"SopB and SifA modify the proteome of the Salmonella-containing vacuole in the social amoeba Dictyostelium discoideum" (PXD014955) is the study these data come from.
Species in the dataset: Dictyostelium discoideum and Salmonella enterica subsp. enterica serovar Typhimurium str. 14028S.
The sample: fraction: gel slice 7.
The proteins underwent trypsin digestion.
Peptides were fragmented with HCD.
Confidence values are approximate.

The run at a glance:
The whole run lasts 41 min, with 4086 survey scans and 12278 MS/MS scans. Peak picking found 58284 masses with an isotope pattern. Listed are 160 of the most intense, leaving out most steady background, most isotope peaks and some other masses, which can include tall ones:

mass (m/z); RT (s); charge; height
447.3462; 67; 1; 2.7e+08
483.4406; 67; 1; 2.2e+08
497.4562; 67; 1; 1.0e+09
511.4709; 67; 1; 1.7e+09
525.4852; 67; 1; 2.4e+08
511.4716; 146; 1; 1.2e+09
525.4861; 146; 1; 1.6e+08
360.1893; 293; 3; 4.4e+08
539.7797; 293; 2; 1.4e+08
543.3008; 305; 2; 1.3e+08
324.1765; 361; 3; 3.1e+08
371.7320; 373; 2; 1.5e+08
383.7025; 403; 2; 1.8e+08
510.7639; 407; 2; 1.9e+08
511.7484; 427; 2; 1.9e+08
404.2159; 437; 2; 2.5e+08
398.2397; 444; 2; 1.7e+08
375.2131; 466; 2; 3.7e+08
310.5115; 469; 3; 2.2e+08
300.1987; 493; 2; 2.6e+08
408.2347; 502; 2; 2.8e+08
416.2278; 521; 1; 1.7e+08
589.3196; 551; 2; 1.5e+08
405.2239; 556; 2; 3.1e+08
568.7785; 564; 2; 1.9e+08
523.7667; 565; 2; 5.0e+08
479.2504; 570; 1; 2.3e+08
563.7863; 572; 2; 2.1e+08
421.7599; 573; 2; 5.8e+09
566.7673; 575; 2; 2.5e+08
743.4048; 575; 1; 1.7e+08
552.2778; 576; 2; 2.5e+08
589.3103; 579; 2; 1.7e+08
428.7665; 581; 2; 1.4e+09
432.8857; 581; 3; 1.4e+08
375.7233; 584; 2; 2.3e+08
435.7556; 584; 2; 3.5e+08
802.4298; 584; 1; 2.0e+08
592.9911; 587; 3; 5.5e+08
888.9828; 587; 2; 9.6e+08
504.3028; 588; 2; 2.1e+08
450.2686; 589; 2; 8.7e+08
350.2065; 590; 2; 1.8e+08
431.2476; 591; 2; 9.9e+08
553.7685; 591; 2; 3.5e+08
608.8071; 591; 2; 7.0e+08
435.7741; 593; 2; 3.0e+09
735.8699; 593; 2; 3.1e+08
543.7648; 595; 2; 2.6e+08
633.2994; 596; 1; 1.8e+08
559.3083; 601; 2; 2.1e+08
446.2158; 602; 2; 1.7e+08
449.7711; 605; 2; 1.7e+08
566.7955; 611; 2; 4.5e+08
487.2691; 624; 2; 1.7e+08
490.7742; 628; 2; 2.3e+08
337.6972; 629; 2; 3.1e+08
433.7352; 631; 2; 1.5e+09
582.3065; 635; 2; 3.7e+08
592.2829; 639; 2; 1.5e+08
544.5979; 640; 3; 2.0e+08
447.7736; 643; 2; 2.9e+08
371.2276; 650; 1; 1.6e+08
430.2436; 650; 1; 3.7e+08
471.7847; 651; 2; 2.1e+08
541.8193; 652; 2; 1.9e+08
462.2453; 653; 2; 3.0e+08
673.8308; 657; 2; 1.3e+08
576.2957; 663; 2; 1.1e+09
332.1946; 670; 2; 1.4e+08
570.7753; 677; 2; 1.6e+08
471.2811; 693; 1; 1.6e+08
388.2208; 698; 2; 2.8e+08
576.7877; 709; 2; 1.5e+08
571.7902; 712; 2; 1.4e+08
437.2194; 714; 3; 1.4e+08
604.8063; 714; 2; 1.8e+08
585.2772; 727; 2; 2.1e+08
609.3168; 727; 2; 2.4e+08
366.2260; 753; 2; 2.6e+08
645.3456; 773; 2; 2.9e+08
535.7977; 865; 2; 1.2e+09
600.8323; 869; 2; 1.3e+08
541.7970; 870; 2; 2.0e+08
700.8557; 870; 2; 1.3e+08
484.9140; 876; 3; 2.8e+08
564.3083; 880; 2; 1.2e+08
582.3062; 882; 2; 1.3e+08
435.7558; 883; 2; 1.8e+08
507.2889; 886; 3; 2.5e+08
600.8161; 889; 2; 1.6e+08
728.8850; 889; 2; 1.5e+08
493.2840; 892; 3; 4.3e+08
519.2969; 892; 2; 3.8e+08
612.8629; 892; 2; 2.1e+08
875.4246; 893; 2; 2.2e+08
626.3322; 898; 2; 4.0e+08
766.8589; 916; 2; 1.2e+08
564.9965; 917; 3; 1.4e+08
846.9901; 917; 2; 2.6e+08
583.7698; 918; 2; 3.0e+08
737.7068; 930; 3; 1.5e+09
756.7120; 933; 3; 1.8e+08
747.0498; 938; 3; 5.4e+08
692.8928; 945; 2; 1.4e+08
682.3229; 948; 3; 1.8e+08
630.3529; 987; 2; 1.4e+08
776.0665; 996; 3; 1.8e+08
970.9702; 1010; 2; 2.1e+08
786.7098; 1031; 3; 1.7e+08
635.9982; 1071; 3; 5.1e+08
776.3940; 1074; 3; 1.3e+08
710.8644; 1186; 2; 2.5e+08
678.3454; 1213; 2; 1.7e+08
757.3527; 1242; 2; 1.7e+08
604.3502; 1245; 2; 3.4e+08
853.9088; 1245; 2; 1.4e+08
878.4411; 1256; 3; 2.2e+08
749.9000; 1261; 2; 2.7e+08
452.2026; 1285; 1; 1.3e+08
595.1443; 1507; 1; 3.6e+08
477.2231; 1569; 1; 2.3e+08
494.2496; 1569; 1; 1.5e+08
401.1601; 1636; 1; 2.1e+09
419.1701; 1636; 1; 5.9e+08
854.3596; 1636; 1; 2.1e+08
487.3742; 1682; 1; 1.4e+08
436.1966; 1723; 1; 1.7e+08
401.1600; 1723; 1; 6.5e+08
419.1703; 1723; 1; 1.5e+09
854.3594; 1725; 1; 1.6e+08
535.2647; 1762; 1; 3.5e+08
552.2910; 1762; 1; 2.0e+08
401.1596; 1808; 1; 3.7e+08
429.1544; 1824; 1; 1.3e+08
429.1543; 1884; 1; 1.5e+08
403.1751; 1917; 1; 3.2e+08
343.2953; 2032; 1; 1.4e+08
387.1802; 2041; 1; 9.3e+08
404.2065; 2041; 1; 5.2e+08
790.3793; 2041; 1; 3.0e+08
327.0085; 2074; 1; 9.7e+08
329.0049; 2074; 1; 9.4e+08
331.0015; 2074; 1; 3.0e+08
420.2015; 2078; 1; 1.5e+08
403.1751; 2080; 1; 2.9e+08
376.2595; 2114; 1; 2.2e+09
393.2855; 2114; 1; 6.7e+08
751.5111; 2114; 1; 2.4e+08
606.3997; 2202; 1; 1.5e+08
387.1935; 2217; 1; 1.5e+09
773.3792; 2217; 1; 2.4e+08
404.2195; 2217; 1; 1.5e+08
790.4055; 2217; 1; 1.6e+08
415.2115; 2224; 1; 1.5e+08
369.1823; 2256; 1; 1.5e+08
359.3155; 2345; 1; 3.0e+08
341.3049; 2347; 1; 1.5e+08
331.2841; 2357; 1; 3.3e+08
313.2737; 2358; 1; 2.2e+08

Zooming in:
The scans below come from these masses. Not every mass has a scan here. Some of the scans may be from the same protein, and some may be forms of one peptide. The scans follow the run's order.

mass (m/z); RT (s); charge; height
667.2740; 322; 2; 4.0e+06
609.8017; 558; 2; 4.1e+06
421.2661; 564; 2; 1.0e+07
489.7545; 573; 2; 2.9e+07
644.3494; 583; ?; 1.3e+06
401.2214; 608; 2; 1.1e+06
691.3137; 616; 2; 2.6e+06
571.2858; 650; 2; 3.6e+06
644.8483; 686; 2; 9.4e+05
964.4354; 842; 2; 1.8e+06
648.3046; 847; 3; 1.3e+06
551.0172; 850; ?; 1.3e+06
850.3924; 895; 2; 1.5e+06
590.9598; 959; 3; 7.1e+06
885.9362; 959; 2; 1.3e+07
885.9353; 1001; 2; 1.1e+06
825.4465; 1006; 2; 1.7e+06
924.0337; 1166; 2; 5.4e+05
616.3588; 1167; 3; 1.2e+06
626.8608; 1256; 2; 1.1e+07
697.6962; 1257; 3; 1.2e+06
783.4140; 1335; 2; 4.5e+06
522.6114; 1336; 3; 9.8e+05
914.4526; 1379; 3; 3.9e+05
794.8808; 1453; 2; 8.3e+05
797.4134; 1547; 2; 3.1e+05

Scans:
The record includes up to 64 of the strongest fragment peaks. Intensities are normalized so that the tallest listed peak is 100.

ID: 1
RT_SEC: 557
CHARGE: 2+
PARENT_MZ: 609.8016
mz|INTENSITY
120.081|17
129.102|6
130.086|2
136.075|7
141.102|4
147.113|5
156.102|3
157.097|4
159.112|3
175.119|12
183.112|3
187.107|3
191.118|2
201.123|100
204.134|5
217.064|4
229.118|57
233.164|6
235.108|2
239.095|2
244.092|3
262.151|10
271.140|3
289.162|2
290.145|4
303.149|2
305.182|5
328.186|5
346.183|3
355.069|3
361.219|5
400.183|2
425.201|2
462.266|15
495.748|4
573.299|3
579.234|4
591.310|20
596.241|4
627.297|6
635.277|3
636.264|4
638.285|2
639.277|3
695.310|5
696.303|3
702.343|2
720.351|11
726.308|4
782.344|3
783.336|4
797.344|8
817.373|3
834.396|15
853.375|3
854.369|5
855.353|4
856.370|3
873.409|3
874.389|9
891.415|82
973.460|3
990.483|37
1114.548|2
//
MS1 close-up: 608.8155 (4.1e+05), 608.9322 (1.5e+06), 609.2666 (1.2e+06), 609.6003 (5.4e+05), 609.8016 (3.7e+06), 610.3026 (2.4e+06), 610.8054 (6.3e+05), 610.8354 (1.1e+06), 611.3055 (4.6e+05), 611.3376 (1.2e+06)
Interpreted peaks: 129.10 [VG-CO internal] | 157.10 [VG internal] | 159.11 [VS-CO internal] | 175.12 [y1] | 187.11 [VS internal] | 201.12 [a2] | 229.12 [b2] | 244.09 [NE internal] | 262.15 [y2] | 271.14 [VGN internal] | 328.19 [b3] | 361.22 [y3] | 400.18 [VGNE internal] | 462.27 [y4] | 495.75 [y9++] | 573.30 [y5-H2O] | 591.31 [y5] | 702.34 [y6-H2O] | 720.35 [y6] | 817.37 [y7-NH3] | 834.40 [y7] | 873.41 [y8-H2O] | 874.39 [y8-NH3] | 891.42 [y8] | 973.46 [y9-NH3] | 990.48 [y9]
Best candidate: DIVGNEETVSR - 99%
From: Probable replication factor C subunit 2 (rfc2, Q54E21)

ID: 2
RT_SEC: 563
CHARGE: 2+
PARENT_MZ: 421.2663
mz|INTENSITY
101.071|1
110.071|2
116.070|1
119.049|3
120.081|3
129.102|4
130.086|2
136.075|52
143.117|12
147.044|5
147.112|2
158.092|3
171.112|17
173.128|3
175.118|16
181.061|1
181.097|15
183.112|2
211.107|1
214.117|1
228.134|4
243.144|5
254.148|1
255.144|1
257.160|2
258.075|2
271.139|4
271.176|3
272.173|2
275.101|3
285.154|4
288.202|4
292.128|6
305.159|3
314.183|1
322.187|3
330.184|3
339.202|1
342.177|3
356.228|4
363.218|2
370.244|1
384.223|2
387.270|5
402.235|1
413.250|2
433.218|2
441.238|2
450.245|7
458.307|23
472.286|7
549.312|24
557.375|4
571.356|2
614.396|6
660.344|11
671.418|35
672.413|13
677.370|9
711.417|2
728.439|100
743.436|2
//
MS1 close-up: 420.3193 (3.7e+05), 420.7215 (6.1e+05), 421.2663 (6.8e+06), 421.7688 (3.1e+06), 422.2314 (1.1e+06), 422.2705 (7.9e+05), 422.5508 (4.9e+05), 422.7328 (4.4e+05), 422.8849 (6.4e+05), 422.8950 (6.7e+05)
Interpreted peaks: 143.12 [a2] | 158.09 [y1-NH3] | 171.11 [b2] | 175.12 [y1] | 214.12 [GGV internal] | 228.13 [b3] | 257.16 [a4] | 271.14 [GGGV internal] | 271.18 [y2-NH3] | 285.15 [b4] | 288.20 [y2] | 356.23 [a5] | 370.24 [y3-NH3] | 384.22 [b5] | 387.27 [y3] | 458.31 [y4] | 557.38 [y5] | 614.40 [y6] | 671.42 [y7] | 711.42 [y8-NH3] | 728.44 [y8]
Best candidate: IGGGVAVIR - 99%
From: 60 kDa heat shock protein, mitochondrial (hspA, Q54J97)

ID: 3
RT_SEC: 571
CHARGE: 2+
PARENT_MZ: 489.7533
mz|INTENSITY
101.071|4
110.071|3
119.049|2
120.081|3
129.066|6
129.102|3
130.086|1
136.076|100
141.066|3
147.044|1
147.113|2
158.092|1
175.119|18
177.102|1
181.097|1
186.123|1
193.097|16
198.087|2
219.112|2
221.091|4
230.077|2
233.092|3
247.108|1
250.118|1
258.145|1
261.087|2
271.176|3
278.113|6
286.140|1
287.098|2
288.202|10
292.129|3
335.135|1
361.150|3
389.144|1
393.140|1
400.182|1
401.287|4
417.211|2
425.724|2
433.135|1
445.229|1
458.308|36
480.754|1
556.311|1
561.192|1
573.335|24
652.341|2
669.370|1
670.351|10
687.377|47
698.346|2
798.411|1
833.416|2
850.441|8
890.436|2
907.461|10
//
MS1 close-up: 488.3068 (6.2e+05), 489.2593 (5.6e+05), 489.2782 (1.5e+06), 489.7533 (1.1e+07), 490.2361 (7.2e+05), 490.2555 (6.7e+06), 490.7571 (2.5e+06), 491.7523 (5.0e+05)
Interpreted peaks: 101.07 [a2] | 129.07 [b2] | 136.08 [Imm-Y] | 158.09 [y1-NH3] | 175.12 [y1] | 193.10 [GY-CO internal] | 221.09 [GY internal] | 230.08 [ND internal] | 250.12 [YN-CO internal] | 271.18 [y2-NH3] | 278.11 [YN internal] | 286.14 [DGL internal] | 287.10 [NDG internal] | 288.20 [y2] | 292.13 [b3] | 335.14 [GYN internal] | 389.14 [b4-NH3] | 393.14 [YND internal] | 400.18 [NDGL internal] | 401.29 [y3] | 417.21 [y7-NH3++] | 425.72 [y7++] | 445.23 [y8-H2O++] | 458.31 [y4] | 556.31 [y5-NH3] | 561.19 [b6-NH3] | 573.34 [y5] | 669.37 [y6-H2O] | 670.35 [y6-NH3] | 687.38 [y6] | 833.42 [y7-NH3] | 850.44 [y7] | 890.44 [y8-NH3] | 907.46 [y8]
Best candidate: AGYNDGLIR - 99%
From: Small ribosomal subunit protein RACK1 (gpbB, P46800)

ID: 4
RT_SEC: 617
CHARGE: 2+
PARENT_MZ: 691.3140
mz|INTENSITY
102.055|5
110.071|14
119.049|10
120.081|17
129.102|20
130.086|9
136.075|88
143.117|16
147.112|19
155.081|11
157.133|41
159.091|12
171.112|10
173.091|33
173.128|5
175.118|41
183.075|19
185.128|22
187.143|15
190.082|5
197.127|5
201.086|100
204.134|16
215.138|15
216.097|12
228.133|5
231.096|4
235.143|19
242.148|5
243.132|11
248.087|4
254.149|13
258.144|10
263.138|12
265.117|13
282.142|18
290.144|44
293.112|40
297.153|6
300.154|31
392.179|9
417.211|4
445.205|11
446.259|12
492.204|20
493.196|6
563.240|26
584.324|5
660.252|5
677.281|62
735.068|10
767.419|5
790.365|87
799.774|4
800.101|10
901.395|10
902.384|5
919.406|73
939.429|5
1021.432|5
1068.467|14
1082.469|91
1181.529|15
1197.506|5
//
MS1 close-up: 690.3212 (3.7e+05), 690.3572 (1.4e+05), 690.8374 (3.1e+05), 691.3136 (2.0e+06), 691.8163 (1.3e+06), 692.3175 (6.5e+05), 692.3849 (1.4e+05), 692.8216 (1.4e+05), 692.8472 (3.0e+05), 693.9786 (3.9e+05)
Interpreted peaks: 102.06 [a1] | 136.08 [Imm-Y] | 143.12 [AV-CO internal] | 171.11 [AV internal] | 173.09 [a2] | 175.12 [y1] | 183.08 [b2-H2O] | 201.09 [b2] | 215.14 [EL-CO internal] | 228.13 [LN internal] | 235.14 [VY-CO internal] | 243.13 [EL internal] | 263.14 [VY internal] | 265.12 [YE-CO internal] | 282.14 [b3-H2O] | 290.14 [y2] | 293.11 [YE internal] | 300.15 [b3] | 392.18 [VYE internal] | 445.21 [b4-H2O] | 492.20 [y4] | 563.24 [y5] | 660.25 [y6-NH3] | 677.28 [y6] | 790.37 [y7] | 901.40 [y8-H2O] | 902.38 [y8-NH3] | 919.41 [y8] | 1082.47 [y9] | 1181.53 [y10]
Best candidate: EAVYELNASDDR - 99%
From: Probable replication factor C subunit 2 (rfc2, Q54E21)

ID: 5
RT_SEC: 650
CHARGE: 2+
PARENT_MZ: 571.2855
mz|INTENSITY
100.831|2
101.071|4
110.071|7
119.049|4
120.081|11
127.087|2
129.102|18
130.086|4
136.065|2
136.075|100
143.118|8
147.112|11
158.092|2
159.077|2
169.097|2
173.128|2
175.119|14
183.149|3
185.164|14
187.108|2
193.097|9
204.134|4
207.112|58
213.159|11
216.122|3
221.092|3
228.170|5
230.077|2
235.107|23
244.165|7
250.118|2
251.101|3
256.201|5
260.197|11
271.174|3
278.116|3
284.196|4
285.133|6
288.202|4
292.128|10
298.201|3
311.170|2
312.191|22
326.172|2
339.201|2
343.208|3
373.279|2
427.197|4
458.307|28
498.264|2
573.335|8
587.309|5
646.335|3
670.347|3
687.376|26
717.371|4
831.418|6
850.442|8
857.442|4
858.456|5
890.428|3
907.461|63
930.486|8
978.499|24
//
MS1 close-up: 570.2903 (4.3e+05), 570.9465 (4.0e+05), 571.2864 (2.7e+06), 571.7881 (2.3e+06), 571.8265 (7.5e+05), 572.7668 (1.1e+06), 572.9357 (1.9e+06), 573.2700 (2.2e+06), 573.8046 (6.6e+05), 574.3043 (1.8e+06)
Against scan 3, this peptide measures about 163.06 Da heavier. The peaks in common include scan 3's y1, y2, y4, y5, y6, y7 and y8. Moved by the same mass: scan 3's b2 to 292.13 (b3 here).
Interpreted peaks: 136.08 [Imm-Y] | 158.09 [y1-NH3] | 175.12 [y1] | 193.10 [GY-CO internal] | 207.11 [a2] | 221.09 [GY internal] | 230.08 [ND internal] | 235.11 [b2] | 271.17 [y2-NH3] | 284.20 [GLI internal] | 288.20 [y2] | 292.13 [b3] | 458.31 [y4] | 573.34 [y5] | 670.35 [y6-NH3] | 687.38 [y6] | 850.44 [y7] | 890.43 [y8-NH3] | 907.46 [y8] | 978.50 [y9]
Best candidate: YAGYNDGLIR - 99%
From: Small ribosomal subunit protein RACK1 (gpbB, P46800)

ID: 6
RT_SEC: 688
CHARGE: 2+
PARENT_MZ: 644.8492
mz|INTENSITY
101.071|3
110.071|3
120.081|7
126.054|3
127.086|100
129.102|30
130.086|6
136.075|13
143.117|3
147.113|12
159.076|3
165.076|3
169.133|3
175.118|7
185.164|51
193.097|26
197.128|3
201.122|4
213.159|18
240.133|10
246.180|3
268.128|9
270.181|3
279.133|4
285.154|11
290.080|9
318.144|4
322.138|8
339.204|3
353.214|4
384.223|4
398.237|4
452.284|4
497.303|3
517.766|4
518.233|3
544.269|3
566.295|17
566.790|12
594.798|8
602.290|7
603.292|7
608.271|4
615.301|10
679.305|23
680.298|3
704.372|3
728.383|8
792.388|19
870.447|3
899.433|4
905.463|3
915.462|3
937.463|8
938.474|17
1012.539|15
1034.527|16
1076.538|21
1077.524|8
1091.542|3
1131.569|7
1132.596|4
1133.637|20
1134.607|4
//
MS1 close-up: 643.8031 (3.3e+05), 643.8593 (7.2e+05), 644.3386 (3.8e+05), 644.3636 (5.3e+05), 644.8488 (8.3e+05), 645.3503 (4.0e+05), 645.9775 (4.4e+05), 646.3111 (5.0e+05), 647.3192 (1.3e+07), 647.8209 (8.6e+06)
Interpreted peaks: 129.10 [y1-H2O] | 130.09 [y1-NH3] | 147.11 [y1] | 185.16 [a2] | 213.16 [b2] | 270.18 [b3] | 285.15 [IGN internal] | 384.22 [b4] | 398.24 [IGNL internal] | 497.30 [b5] | 544.27 [y5-CH4SO] | 608.27 [y5] | 679.31 [y6] | 792.39 [y7] | 905.46 [y8] | 1012.54 [y10-CH4SO] | 1076.54 [y10]
Best candidate: VIGNLIANAM[Oxidation]EK - 99%
From: 60 kDa heat shock protein, mitochondrial (hspA, Q54J97)

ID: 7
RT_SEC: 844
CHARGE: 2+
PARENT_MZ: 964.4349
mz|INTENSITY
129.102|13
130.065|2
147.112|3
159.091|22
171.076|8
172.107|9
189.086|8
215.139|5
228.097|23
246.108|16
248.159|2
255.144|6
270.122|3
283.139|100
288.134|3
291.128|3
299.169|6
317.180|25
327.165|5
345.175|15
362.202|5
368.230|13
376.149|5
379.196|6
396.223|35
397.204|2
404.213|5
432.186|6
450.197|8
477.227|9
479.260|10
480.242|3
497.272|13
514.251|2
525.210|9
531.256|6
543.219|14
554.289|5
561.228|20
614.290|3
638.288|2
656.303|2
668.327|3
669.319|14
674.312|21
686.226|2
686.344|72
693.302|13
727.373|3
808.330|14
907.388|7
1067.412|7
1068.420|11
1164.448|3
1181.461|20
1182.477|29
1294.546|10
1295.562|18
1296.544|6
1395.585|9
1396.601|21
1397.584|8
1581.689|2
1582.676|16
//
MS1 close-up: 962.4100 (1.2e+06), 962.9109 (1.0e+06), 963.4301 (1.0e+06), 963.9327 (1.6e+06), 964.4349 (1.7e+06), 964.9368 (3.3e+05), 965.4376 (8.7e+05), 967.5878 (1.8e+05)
Interpreted peaks: 129.10 [y1-H2O] | 147.11 [y1] | 159.09 [Imm-W] | 171.08 [b2-H2O] | 189.09 [b2] | 228.10 [b3-H2O] | 246.11 [b3] | 248.16 [y2] | 317.18 [a4] | 327.17 [b4-H2O] | 345.18 [b4] | 362.20 [y3] | 477.23 [y4] | 525.21 [y9-H2O++] | 531.26 [b5] | 614.29 [b6-H2O] | 693.30 [y6] | 727.37 [b7-H2O] | 808.33 [y7] | 907.39 [y8] | 1067.41 [y9] | 1068.42 [y9 13C] | 1164.45 [y10-NH3] | 1181.46 [y10] | 1294.55 [y11] | 1395.59 [y12] | 1581.69 [y13]
Best candidate: STGVWTINC[Carbamidomethyl]VDSEDNTK as its M+2 isotope - 99%
From: Conditioned medium factor receptor 1 (cmfB, Q9U641)

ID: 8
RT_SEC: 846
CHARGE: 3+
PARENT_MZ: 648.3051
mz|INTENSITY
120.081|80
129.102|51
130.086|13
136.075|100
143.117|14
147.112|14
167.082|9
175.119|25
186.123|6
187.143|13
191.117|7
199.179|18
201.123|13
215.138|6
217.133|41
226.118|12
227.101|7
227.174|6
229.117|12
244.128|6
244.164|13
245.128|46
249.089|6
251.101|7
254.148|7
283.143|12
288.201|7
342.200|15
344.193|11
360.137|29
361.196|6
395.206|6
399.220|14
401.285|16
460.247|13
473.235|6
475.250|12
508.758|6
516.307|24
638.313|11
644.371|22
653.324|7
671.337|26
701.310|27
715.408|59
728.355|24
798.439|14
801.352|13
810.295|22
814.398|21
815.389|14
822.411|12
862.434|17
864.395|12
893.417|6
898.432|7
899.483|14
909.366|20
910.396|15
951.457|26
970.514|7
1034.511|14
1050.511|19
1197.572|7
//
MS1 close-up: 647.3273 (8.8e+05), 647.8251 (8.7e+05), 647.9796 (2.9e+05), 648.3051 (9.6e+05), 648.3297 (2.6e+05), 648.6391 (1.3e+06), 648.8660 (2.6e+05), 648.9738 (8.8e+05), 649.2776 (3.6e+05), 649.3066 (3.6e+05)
Interpreted peaks: 136.08 [Imm-Y] | 175.12 [y1] | 226.12 [b2-H2O] | 227.10 [b2-NH3] | 244.13 [b2] | 288.20 [y2] | 342.20 [DIL internal] | 401.29 [y3] | 473.24 [y8-H2O++] | 508.76 [y9-H2O++] | 516.31 [y4] | 644.37 [y5] | 715.41 [y6] | 798.44 [y7-CH4SO] | 810.30 [b7] | 862.43 [y7] | 899.48 [y8-CH4SO] | 909.37 [b8] | 1034.51 [y9]
Best candidate: DKYC[Carbamidomethyl]GDAVATM[Oxidation]AQDILR - 99%
From: Conditioned medium factor receptor 1 (cmfB, Q9U641)

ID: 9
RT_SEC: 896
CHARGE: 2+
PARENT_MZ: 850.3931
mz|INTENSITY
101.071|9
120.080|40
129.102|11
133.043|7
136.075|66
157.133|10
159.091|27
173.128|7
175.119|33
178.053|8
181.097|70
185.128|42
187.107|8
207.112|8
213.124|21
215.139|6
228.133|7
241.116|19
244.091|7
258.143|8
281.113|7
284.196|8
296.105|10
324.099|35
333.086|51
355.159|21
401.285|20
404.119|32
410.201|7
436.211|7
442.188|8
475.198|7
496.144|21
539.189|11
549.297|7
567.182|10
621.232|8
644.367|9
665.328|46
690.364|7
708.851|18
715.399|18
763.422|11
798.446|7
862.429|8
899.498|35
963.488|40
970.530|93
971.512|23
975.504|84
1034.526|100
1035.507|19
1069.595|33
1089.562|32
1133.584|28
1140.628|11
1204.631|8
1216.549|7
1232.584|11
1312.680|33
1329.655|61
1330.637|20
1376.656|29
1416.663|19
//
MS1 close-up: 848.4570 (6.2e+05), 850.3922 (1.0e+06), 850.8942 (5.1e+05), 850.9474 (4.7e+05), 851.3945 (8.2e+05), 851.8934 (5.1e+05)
Against scan 8, the neutral mass is about 243.12 Da lighter. Shared peaks include scan 8's y1, y3, y5, y6, y7 and y9. Moved by the same mass: that scan's b7 to 567.18 (b5 here).
Interpreted peaks: 101.07 [Imm-Q] | 133.04 [Imm-C(cam)] | 136.08 [Imm-Y] | 175.12 [y1] | 244.09 [GDA internal] | 296.11 [a2] | 324.10 [b2] | 333.09 [C[Carbamidomethyl]GD internal] | 401.29 [y3] | 404.12 [C[Carbamidomethyl]GDA internal] | 496.14 [b4] | 539.19 [a5] | 567.18 [b5] | 644.37 [y5] | 715.40 [y6] | 798.45 [y7-CH4SO] | 862.43 [y7] | 963.49 [y8] | 970.53 [y9-CH4SO] | 1034.53 [y9] | 1069.60 [y10-CH4SO] | 1133.58 [y10] | 1140.63 [y11-CH4SO] | 1204.63 [y11] | 1312.68 [y13-CH4SO] | 1376.66 [y13]
Best candidate: YC[Carbamidomethyl]GDAVATM[Oxidation]AQDILR - 99%
From: Conditioned medium factor receptor 1 (cmfB, Q9U641)

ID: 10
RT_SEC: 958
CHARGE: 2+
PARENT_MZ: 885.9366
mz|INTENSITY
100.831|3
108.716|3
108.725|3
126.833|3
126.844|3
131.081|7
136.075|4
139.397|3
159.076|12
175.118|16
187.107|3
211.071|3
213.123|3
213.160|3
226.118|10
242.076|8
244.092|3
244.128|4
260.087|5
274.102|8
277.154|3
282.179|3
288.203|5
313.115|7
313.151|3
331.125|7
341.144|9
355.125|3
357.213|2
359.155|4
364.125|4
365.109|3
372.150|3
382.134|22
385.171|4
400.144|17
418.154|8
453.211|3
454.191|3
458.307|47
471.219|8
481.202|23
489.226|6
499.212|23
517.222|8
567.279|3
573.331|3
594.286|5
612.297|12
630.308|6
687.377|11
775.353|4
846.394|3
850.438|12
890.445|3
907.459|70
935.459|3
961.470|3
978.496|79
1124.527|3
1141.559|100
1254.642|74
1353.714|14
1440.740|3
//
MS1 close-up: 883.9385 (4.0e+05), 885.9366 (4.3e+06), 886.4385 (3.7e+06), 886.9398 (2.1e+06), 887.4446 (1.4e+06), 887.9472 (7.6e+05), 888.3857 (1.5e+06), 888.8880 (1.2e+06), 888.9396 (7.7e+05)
Against scan 5, this peptide measures about 629.30 Da heavier. Shared peaks include scan 5's y1, y2, y4, y5, y6, y7, y8 and y9.
Interpreted peaks: 131.08 [a2] | 136.08 [Imm-Y] | 159.08 [b2] | 175.12 [y1] | 187.11 [SV internal] | 213.16 [VL internal] | 226.12 [GSV-H2O internal] | 242.08 [DGS-H2O internal] | 244.09 [ADG internal] | 244.13 [GSV internal] | 260.09 [DGS internal] | 274.10 [b3] | 277.15 [LY internal] | 288.20 [y2] | 313.12 [b4-H2O] | 331.13 [b4] | 357.21 [GSVL internal] | 359.16 [DGSV internal] | 400.14 [b5-H2O] | 418.15 [b5] | 458.31 [y4] | 489.23 [a6] | 499.21 [b6-H2O] | 517.22 [b6] | 573.33 [y5] | 612.30 [b7-H2O] | 630.31 [b7] | 687.38 [y6] | 775.35 [b8-H2O] | 846.39 [b9-H2O] | 850.44 [y7] | 907.46 [y8] | 961.47 [y9-NH3] | 978.50 [y9] | 1124.53 [y10-NH3] | 1141.56 [y10] | 1254.64 [y11] | 1353.71 [y12] | 1440.74 [y13]
Best candidate: SADGSVLYAGYNDGLIR - 99%
From: Small ribosomal subunit protein RACK1 (gpbB, P46800)

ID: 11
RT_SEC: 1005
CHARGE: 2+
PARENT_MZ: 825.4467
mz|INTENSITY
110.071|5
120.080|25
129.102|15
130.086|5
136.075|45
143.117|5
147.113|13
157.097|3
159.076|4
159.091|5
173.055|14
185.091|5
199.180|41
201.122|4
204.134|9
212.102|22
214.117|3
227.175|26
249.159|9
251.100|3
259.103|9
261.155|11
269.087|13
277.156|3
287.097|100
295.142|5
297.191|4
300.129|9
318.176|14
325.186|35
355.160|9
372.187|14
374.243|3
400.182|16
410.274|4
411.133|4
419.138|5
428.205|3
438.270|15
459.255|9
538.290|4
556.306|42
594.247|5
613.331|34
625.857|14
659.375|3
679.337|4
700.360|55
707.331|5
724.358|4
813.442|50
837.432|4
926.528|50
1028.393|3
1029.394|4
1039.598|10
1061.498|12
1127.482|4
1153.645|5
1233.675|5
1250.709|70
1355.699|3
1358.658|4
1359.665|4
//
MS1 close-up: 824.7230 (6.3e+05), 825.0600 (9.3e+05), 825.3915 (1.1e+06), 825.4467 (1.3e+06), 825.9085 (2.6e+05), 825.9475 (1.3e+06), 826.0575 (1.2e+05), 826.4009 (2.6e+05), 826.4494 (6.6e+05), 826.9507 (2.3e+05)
Interpreted peaks: 129.10 [y1-H2O] | 130.09 [y1-NH3] | 147.11 [y1] | 159.08 [GT internal] | 173.06 [b2] | 199.18 [II-CO internal] | 201.12 [IS internal] | 204.13 [y2] | 212.10 [PN internal] | 227.18 [II internal] | 259.10 [a3] | 269.09 [b3-H2O] | 287.10 [b3] | 325.19 [NLP internal] | 372.19 [a4] | 400.18 [b4] | 438.27 [LPNI internal] | 459.26 [y5] | 538.29 [y6-H2O] | 556.31 [y6] | 594.25 [b6-NH3] | 613.33 [y7] | 625.86 [y13++] | 700.36 [y8] | 707.33 [b7-NH3] | 724.36 [b7] | 813.44 [y9] | 926.53 [y10] | 1153.65 [y12] | 1233.68 [y13-NH3] | 1250.71 [y13]
Best candidate: DGNLPNIIISGPPGTGK - 99%
From: Probable replication factor C subunit 2 (rfc2, Q54E21)

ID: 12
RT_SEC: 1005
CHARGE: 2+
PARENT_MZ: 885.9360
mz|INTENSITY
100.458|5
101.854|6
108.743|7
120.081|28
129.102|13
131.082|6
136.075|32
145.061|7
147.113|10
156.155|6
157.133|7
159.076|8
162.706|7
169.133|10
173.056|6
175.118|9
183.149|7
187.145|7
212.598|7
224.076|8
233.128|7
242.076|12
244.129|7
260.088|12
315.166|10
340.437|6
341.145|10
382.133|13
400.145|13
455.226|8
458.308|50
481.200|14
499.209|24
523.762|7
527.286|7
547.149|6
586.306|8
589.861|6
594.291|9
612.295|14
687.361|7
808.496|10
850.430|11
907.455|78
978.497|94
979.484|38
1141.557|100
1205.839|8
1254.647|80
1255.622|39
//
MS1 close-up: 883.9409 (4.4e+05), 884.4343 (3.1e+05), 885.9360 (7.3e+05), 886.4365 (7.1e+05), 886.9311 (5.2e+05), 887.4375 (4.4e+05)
Same precursor as scan 10. The peaks in common include scan 10's b2, y1, y4, y7, y8, y9, y10 and y11.
Interpreted peaks: 131.08 [a2] | 136.08 [Imm-Y] | 145.06 [GS internal] | 159.08 [b2] | 173.06 [DG internal] | 175.12 [y1] | 242.08 [DGS-H2O internal] | 244.13 [GSV internal] | 260.09 [DGS internal] | 400.15 [b5-H2O] | 458.31 [y4] | 499.21 [b6-H2O] | 612.30 [b7-H2O] | 850.43 [y7] | 907.46 [y8] | 978.50 [y9] | 1141.56 [y10] | 1254.65 [y11]
Best candidate: SADGSVLYAGYNDGLIR - 99%
From: Small ribosomal subunit protein RACK1 (gpbB, P46800)

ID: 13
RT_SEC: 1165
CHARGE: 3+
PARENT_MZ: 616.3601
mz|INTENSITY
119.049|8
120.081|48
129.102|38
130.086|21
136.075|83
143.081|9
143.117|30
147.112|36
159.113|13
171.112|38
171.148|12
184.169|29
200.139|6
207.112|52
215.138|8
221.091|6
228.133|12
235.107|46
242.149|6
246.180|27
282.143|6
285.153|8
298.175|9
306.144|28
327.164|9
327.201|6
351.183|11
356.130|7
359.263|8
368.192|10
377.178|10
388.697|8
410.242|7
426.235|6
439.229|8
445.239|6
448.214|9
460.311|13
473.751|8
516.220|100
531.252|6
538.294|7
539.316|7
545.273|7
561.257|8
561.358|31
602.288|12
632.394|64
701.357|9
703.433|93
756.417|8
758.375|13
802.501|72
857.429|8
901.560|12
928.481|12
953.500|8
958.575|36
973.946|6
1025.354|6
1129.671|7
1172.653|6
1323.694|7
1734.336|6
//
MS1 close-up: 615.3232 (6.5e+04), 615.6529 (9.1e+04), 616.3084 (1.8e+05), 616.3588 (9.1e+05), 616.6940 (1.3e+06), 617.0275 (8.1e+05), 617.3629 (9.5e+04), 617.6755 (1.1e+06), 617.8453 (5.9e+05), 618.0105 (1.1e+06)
Interpreted peaks: 129.10 [y1-H2O] | 130.09 [y1-NH3] | 136.08 [Imm-Y] | 143.08 [AA internal] | 143.12 [GL-CO internal] | 147.11 [y1] | 171.11 [GL internal] | 207.11 [a2] | 215.14 [TI internal] | 228.13 [GLG internal] | 235.11 [b2] | 242.15 [VAA internal] | 246.18 [y2] | 285.15 [AAAA internal] | 306.14 [b3] | 327.20 [VGLG internal] | 359.26 [y3] | 377.18 [b4] | 448.21 [b5] | 460.31 [y4] | 561.36 [y5] | 602.29 [b7-H2O] | 632.39 [y6] | 701.36 [b8-H2O] | 703.43 [y7] | 758.38 [b9-H2O] | 802.50 [y8] | 901.56 [y9] | 928.48 [b11-H2O] | 958.58 [y10]
Best candidate: YAAAAATVGLGVVAATTIVK - 99%
From: Conditioned medium factor receptor 1 (cmfB, Q9U641)

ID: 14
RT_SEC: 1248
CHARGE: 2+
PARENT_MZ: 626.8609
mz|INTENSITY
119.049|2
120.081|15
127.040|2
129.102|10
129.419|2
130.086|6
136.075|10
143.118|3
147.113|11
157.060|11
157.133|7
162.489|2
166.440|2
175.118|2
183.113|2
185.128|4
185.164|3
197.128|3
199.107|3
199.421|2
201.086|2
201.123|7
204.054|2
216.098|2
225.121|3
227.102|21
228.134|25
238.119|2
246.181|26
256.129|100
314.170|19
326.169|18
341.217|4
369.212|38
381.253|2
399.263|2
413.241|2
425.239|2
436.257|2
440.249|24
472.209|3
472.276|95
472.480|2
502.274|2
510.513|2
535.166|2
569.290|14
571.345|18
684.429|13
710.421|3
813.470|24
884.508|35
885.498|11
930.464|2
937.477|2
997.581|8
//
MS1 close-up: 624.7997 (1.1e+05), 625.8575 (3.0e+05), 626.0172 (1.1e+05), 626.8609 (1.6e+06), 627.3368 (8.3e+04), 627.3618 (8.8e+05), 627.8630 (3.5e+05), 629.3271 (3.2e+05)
Interpreted peaks: 129.10 [y1-H2O] | 130.09 [y1-NH3] | 147.11 [y1] | 157.06 [b1] | 157.13 [LA-CO internal] | 185.13 [LA internal] | 197.13 [VP internal] | 199.11 [PE-CO internal] | 201.09 [AE internal] | 227.10 [PE internal] | 228.13 [a2] | 238.12 [b2-H2O] | 246.18 [y2] | 256.13 [b2] | 314.17 [LAE internal] | 326.17 [VPE internal] | 341.22 [a3] | 369.21 [b3] | 413.24 [VLAE internal] | 425.24 [VPEV internal] | 440.25 [b4] | 472.28 [y4] | 569.29 [b5] | 571.35 [y5] | 684.43 [y6] | 813.47 [y7] | 884.51 [y8]
Best candidate: [Formyl]-QVLAEIVPEVK - 90%
From: Small ribosomal subunit protein RACK1 (gpbB, P46800)

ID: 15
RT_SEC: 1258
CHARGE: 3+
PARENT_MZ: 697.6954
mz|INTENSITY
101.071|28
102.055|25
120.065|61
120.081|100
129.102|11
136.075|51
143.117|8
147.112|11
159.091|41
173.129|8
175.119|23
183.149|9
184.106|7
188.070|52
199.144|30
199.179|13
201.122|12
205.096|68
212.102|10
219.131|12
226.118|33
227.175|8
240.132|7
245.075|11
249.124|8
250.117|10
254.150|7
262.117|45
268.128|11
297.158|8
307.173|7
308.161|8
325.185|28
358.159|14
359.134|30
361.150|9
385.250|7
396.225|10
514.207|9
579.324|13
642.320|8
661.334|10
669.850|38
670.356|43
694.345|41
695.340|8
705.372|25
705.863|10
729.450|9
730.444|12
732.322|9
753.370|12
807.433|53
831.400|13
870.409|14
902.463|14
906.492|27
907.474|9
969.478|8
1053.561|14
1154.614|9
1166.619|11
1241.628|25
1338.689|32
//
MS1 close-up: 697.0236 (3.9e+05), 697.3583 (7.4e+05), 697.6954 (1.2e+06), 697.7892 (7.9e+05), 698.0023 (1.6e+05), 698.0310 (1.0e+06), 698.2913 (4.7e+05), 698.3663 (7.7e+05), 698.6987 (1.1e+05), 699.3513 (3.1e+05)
Interpreted peaks: 102.06 [Imm-E] | 120.08 [Imm-F] | 175.12 [y1] | 184.11 [a2] | 212.10 [b2] | 307.17 [b3-H2O] | 308.16 [b3-NH3] | 325.19 [b3] | 358.16 [LDE internal] | 579.32 [y4] | 661.33 [y11-NH3++] | 669.85 [y11++] | 670.36 [y11++ 13C] | 694.35 [y5] | 705.37 [y12++] | 753.37 [b7] | 807.43 [y6] | 906.49 [y7] | 1053.56 [y8] | 1154.61 [y9] | 1241.63 [y10] | 1338.69 [y11]
Best candidate: NPLDELAPSTFVLDEFKR - 99%
From: Glutathione S-transferase domain-containing protein (efa1G, B0G141)

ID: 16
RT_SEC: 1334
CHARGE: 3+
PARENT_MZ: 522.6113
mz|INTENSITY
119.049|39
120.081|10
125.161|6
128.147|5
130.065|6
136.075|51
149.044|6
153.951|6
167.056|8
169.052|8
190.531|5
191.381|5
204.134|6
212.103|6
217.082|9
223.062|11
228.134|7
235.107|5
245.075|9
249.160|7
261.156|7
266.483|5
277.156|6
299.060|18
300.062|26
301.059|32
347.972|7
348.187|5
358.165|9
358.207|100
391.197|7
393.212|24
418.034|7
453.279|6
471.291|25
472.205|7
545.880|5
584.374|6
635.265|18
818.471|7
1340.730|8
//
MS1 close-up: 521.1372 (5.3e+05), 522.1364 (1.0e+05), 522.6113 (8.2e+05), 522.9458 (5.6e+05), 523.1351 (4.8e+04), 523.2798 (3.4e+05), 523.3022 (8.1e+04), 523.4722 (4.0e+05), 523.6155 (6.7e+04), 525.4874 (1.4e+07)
Interpreted peaks: 136.08 [Imm-Y] | 204.13 [y2] | 212.10 [PGG internal] | 217.08 [a2] | 228.13 [LN internal] | 235.11 [AY internal] | 245.08 [b2] | 249.16 [YL-CO internal] | 261.16 [y3] | 277.16 [YL internal] | 348.19 [YLA internal] | 358.17 [b3] | 358.21 [y4] | 391.20 [LNY internal] | 471.29 [y5] | 472.21 [b4] | 584.37 [y6] | 635.27 [b5] | 818.47 [y8]
Best candidate: DELNYLAYIIPGGK - 99%
From: Conditioned medium factor receptor 1 (cmfB, Q9U641)

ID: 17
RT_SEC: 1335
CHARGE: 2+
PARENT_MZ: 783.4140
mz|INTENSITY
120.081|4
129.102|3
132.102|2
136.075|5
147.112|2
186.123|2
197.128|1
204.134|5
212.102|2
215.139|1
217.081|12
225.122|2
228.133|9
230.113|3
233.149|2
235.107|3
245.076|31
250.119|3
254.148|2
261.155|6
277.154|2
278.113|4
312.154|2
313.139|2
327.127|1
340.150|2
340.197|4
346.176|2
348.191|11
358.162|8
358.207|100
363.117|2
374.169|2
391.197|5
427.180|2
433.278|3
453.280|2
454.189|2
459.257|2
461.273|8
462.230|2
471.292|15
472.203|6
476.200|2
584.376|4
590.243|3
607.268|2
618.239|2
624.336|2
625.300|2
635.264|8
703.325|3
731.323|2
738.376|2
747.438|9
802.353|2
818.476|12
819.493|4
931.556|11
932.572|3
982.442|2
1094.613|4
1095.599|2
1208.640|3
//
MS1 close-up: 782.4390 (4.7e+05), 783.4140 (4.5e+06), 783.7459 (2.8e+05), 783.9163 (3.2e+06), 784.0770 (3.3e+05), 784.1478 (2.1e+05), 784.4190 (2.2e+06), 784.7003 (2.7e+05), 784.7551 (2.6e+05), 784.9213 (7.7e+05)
Same neutral mass as scan 16, in a different charge state and at about the same time. Recurring here: scan 16's b4, b5, y2, y3, y4, y5, y6 and y8.
Interpreted peaks: 129.10 [y1-H2O] | 136.08 [Imm-Y] | 147.11 [y1] | 186.12 [y2-H2O] | 204.13 [y2] | 212.10 [PGG internal] | 217.08 [a2] | 228.13 [LN internal] | 235.11 [AY internal] | 245.08 [b2] | 250.12 [NY-CO internal] | 261.16 [y3] | 277.15 [YL internal] | 278.11 [NY internal] | 340.15 [b3-H2O] | 340.20 [y4-H2O] | 348.19 [YLA internal] | 358.16 [b3] | 358.21 [y4] | 391.20 [LNY internal] | 454.19 [b4-H2O] | 461.27 [LAYI internal] | 462.23 [NYLA internal] | 471.29 [y5] | 472.20 [b4] | 584.38 [y6] | 607.27 [a5] | 618.24 [b5-NH3] | 635.26 [b5] | 731.32 [b6-NH3] | 747.44 [y7] | 802.35 [b7-NH3] | 818.48 [y8] | 931.56 [y9] | 982.44 [b8] | 1094.61 [y10]
Best candidate: DELNYLAYIIPGGK - 99%
From: Conditioned medium factor receptor 1 (cmfB, Q9U641)

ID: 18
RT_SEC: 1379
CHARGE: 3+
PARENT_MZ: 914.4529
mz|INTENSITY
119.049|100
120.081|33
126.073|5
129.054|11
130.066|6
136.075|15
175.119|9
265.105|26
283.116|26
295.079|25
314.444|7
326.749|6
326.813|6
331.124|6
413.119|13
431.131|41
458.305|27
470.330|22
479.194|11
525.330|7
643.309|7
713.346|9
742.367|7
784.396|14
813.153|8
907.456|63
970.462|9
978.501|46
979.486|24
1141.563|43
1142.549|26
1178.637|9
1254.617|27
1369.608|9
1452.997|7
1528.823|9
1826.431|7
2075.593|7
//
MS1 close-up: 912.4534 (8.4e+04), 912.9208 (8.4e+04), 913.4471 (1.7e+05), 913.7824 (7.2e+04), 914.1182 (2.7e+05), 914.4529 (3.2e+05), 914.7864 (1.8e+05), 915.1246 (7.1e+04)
Interpreted peaks: 136.08 [Imm-Y] | 175.12 [y1] | 331.12 [SADG internal] | 458.31 [y4] | 713.35 [b7] | 784.40 [b8] | 907.46 [y8] | 970.46 [b9] | 978.50 [y9] | 1141.56 [y10] | 1254.62 [y11] | 1369.61 [b14-H2O]
Best candidate: APAC[Carbamidomethyl]LSLAWSADGSVLYAGYNDGLIR as its M+1 isotope - 90%
From: Small ribosomal subunit protein RACK1 (gpbB, P46800)

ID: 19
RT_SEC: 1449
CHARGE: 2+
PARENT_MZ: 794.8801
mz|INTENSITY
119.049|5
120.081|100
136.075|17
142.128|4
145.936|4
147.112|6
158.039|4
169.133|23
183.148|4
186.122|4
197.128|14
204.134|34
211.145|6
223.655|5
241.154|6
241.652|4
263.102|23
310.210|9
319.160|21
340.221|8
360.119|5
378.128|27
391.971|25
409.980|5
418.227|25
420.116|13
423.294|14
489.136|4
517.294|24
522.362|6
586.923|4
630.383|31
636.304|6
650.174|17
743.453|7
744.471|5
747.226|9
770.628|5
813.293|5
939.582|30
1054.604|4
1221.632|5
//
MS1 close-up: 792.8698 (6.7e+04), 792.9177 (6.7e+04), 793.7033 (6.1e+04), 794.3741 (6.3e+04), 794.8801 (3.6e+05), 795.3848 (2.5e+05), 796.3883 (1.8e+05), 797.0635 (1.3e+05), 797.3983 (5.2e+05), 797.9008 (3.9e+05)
Interpreted peaks: 120.08 [Imm-F] | 147.11 [y1] | 169.13 [PV-CO internal] | 186.12 [y2-H2O] | 197.13 [PV internal] | 204.13 [y2] | 263.10 [FD internal] | 310.21 [PVI internal] | 319.16 [y3] | 378.13 [FDD internal] | 418.23 [y4] | 420.12 [b3] | 423.29 [PVIL internal] | 517.29 [y5] | 522.36 [PVILV internal] | 630.38 [y6] | 650.17 [b5] | 743.45 [y7] | 747.23 [b6] | 939.58 [y9] | 1054.60 [y10]
Best candidate: C[Pyro-carbamidomethyl]EFDDPVILVVDGK - 70% / anything else - 30%
From: 60 kDa heat shock protein, mitochondrial (hspA, Q54J97), if the peptide is right

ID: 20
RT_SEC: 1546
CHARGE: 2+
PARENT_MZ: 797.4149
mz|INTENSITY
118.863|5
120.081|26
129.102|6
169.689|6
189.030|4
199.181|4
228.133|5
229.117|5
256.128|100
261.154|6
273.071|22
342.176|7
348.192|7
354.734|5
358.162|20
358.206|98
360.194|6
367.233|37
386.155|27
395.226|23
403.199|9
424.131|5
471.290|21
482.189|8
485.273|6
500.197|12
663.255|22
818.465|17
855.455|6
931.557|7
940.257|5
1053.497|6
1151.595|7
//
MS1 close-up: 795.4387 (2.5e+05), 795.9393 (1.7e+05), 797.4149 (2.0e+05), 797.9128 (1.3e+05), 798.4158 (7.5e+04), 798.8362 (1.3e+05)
Compared with scan 17, the neutral mass is about 28.00 Da heavier. Recurring here: that scan's y3, y4, y5, y8 and y9. Shifted by that mass: that scan's b2 to 273.07, b3 to 386.16, b4 to 500.20, b5 to 663.26.
Interpreted peaks: 129.10 [y1-H2O] | 228.13 [LN internal] | 261.15 [y3] | 273.07 [b2] | 348.19 [YLA internal] | 358.16 [a3] | 358.21 [y4] | 386.16 [b3] | 471.29 [y5] | 482.19 [b4-H2O] | 500.20 [b4] | 663.26 [b5] | 818.47 [y8] | 931.56 [y9]
Best candidate: [Formyl]-DELNYLAYIIPGGK - 85% / anything else - 15%
From: Conditioned medium factor receptor 1 (cmfB, Q9U641)

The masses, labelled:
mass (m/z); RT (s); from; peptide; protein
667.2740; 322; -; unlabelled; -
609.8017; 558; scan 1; DIVGNEETVSR; rfc2
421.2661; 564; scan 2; IGGGVAVIR; hspA
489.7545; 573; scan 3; AGYNDGLIR; gpbB
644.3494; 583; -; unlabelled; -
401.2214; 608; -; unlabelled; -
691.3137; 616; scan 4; EAVYELNASDDR; rfc2
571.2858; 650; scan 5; YAGYNDGLIR; gpbB
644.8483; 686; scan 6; VIGNLIANAM[Oxidation]EK; hspA
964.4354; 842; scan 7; STGVWTINC[Carbamidomethyl]VDSEDNTK as its M+2 isotope; cmfB
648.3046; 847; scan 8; DKYC[Carbamidomethyl]GDAVATM[Oxidation]AQDILR; cmfB
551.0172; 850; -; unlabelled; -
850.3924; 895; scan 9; YC[Carbamidomethyl]GDAVATM[Oxidation]AQDILR; cmfB
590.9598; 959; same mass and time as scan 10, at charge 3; SADGSVLYAGYNDGLIR; gpbB
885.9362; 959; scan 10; SADGSVLYAGYNDGLIR; gpbB
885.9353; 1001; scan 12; SADGSVLYAGYNDGLIR; gpbB
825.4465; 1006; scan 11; DGNLPNIIISGPPGTGK; rfc2
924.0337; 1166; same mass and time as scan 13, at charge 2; YAAAAATVGLGVVAATTIVK; cmfB
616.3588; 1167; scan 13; YAAAAATVGLGVVAATTIVK; cmfB
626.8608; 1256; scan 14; [Formyl]-QVLAEIVPEVK; gpbB
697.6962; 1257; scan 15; NPLDELAPSTFVLDEFKR; efa1G
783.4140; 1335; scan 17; DELNYLAYIIPGGK; cmfB
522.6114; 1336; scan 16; DELNYLAYIIPGGK; cmfB
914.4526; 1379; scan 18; APAC[Carbamidomethyl]LSLAWSADGSVLYAGYNDGLIR as its M+1 isotope; gpbB
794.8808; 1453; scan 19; C[Pyro-carbamidomethyl]EFDDPVILVVDGK (uncertain); hspA, if the peptide is right
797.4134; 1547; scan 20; [Formyl]-DELNYLAYIIPGGK; cmfB

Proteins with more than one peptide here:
- Scans 1, 4 and 11: 3 peptides of Probable replication factor C subunit 2 (rfc2, Q54E21). These scans cover residues 33-43, 50-66 and 84-95 of its 338 residues.
- Scans 2 and 6: 2 peptides of 60 kDa heat shock protein, mitochondrial (hspA, Q54J97). These scans cover residues 174-185 and 388-396 of its 556 residues. Scan 19 may belong here too.
- Scans 3, 5, 10, 12, 14 and 18: 5 peptides of Small ribosomal subunit protein RACK1 (gpbB, P46800). These scans cover residues 271-281 and 297-322 of its 329 residues.
- Scans 7, 8, 9, 13, 16, 17 and 20: 5 peptides of Conditioned medium factor receptor 1 (cmfB, Q9U641). These scans cover residues 37-56, 117-133, 219-235 and 305-318 of its 510 residues.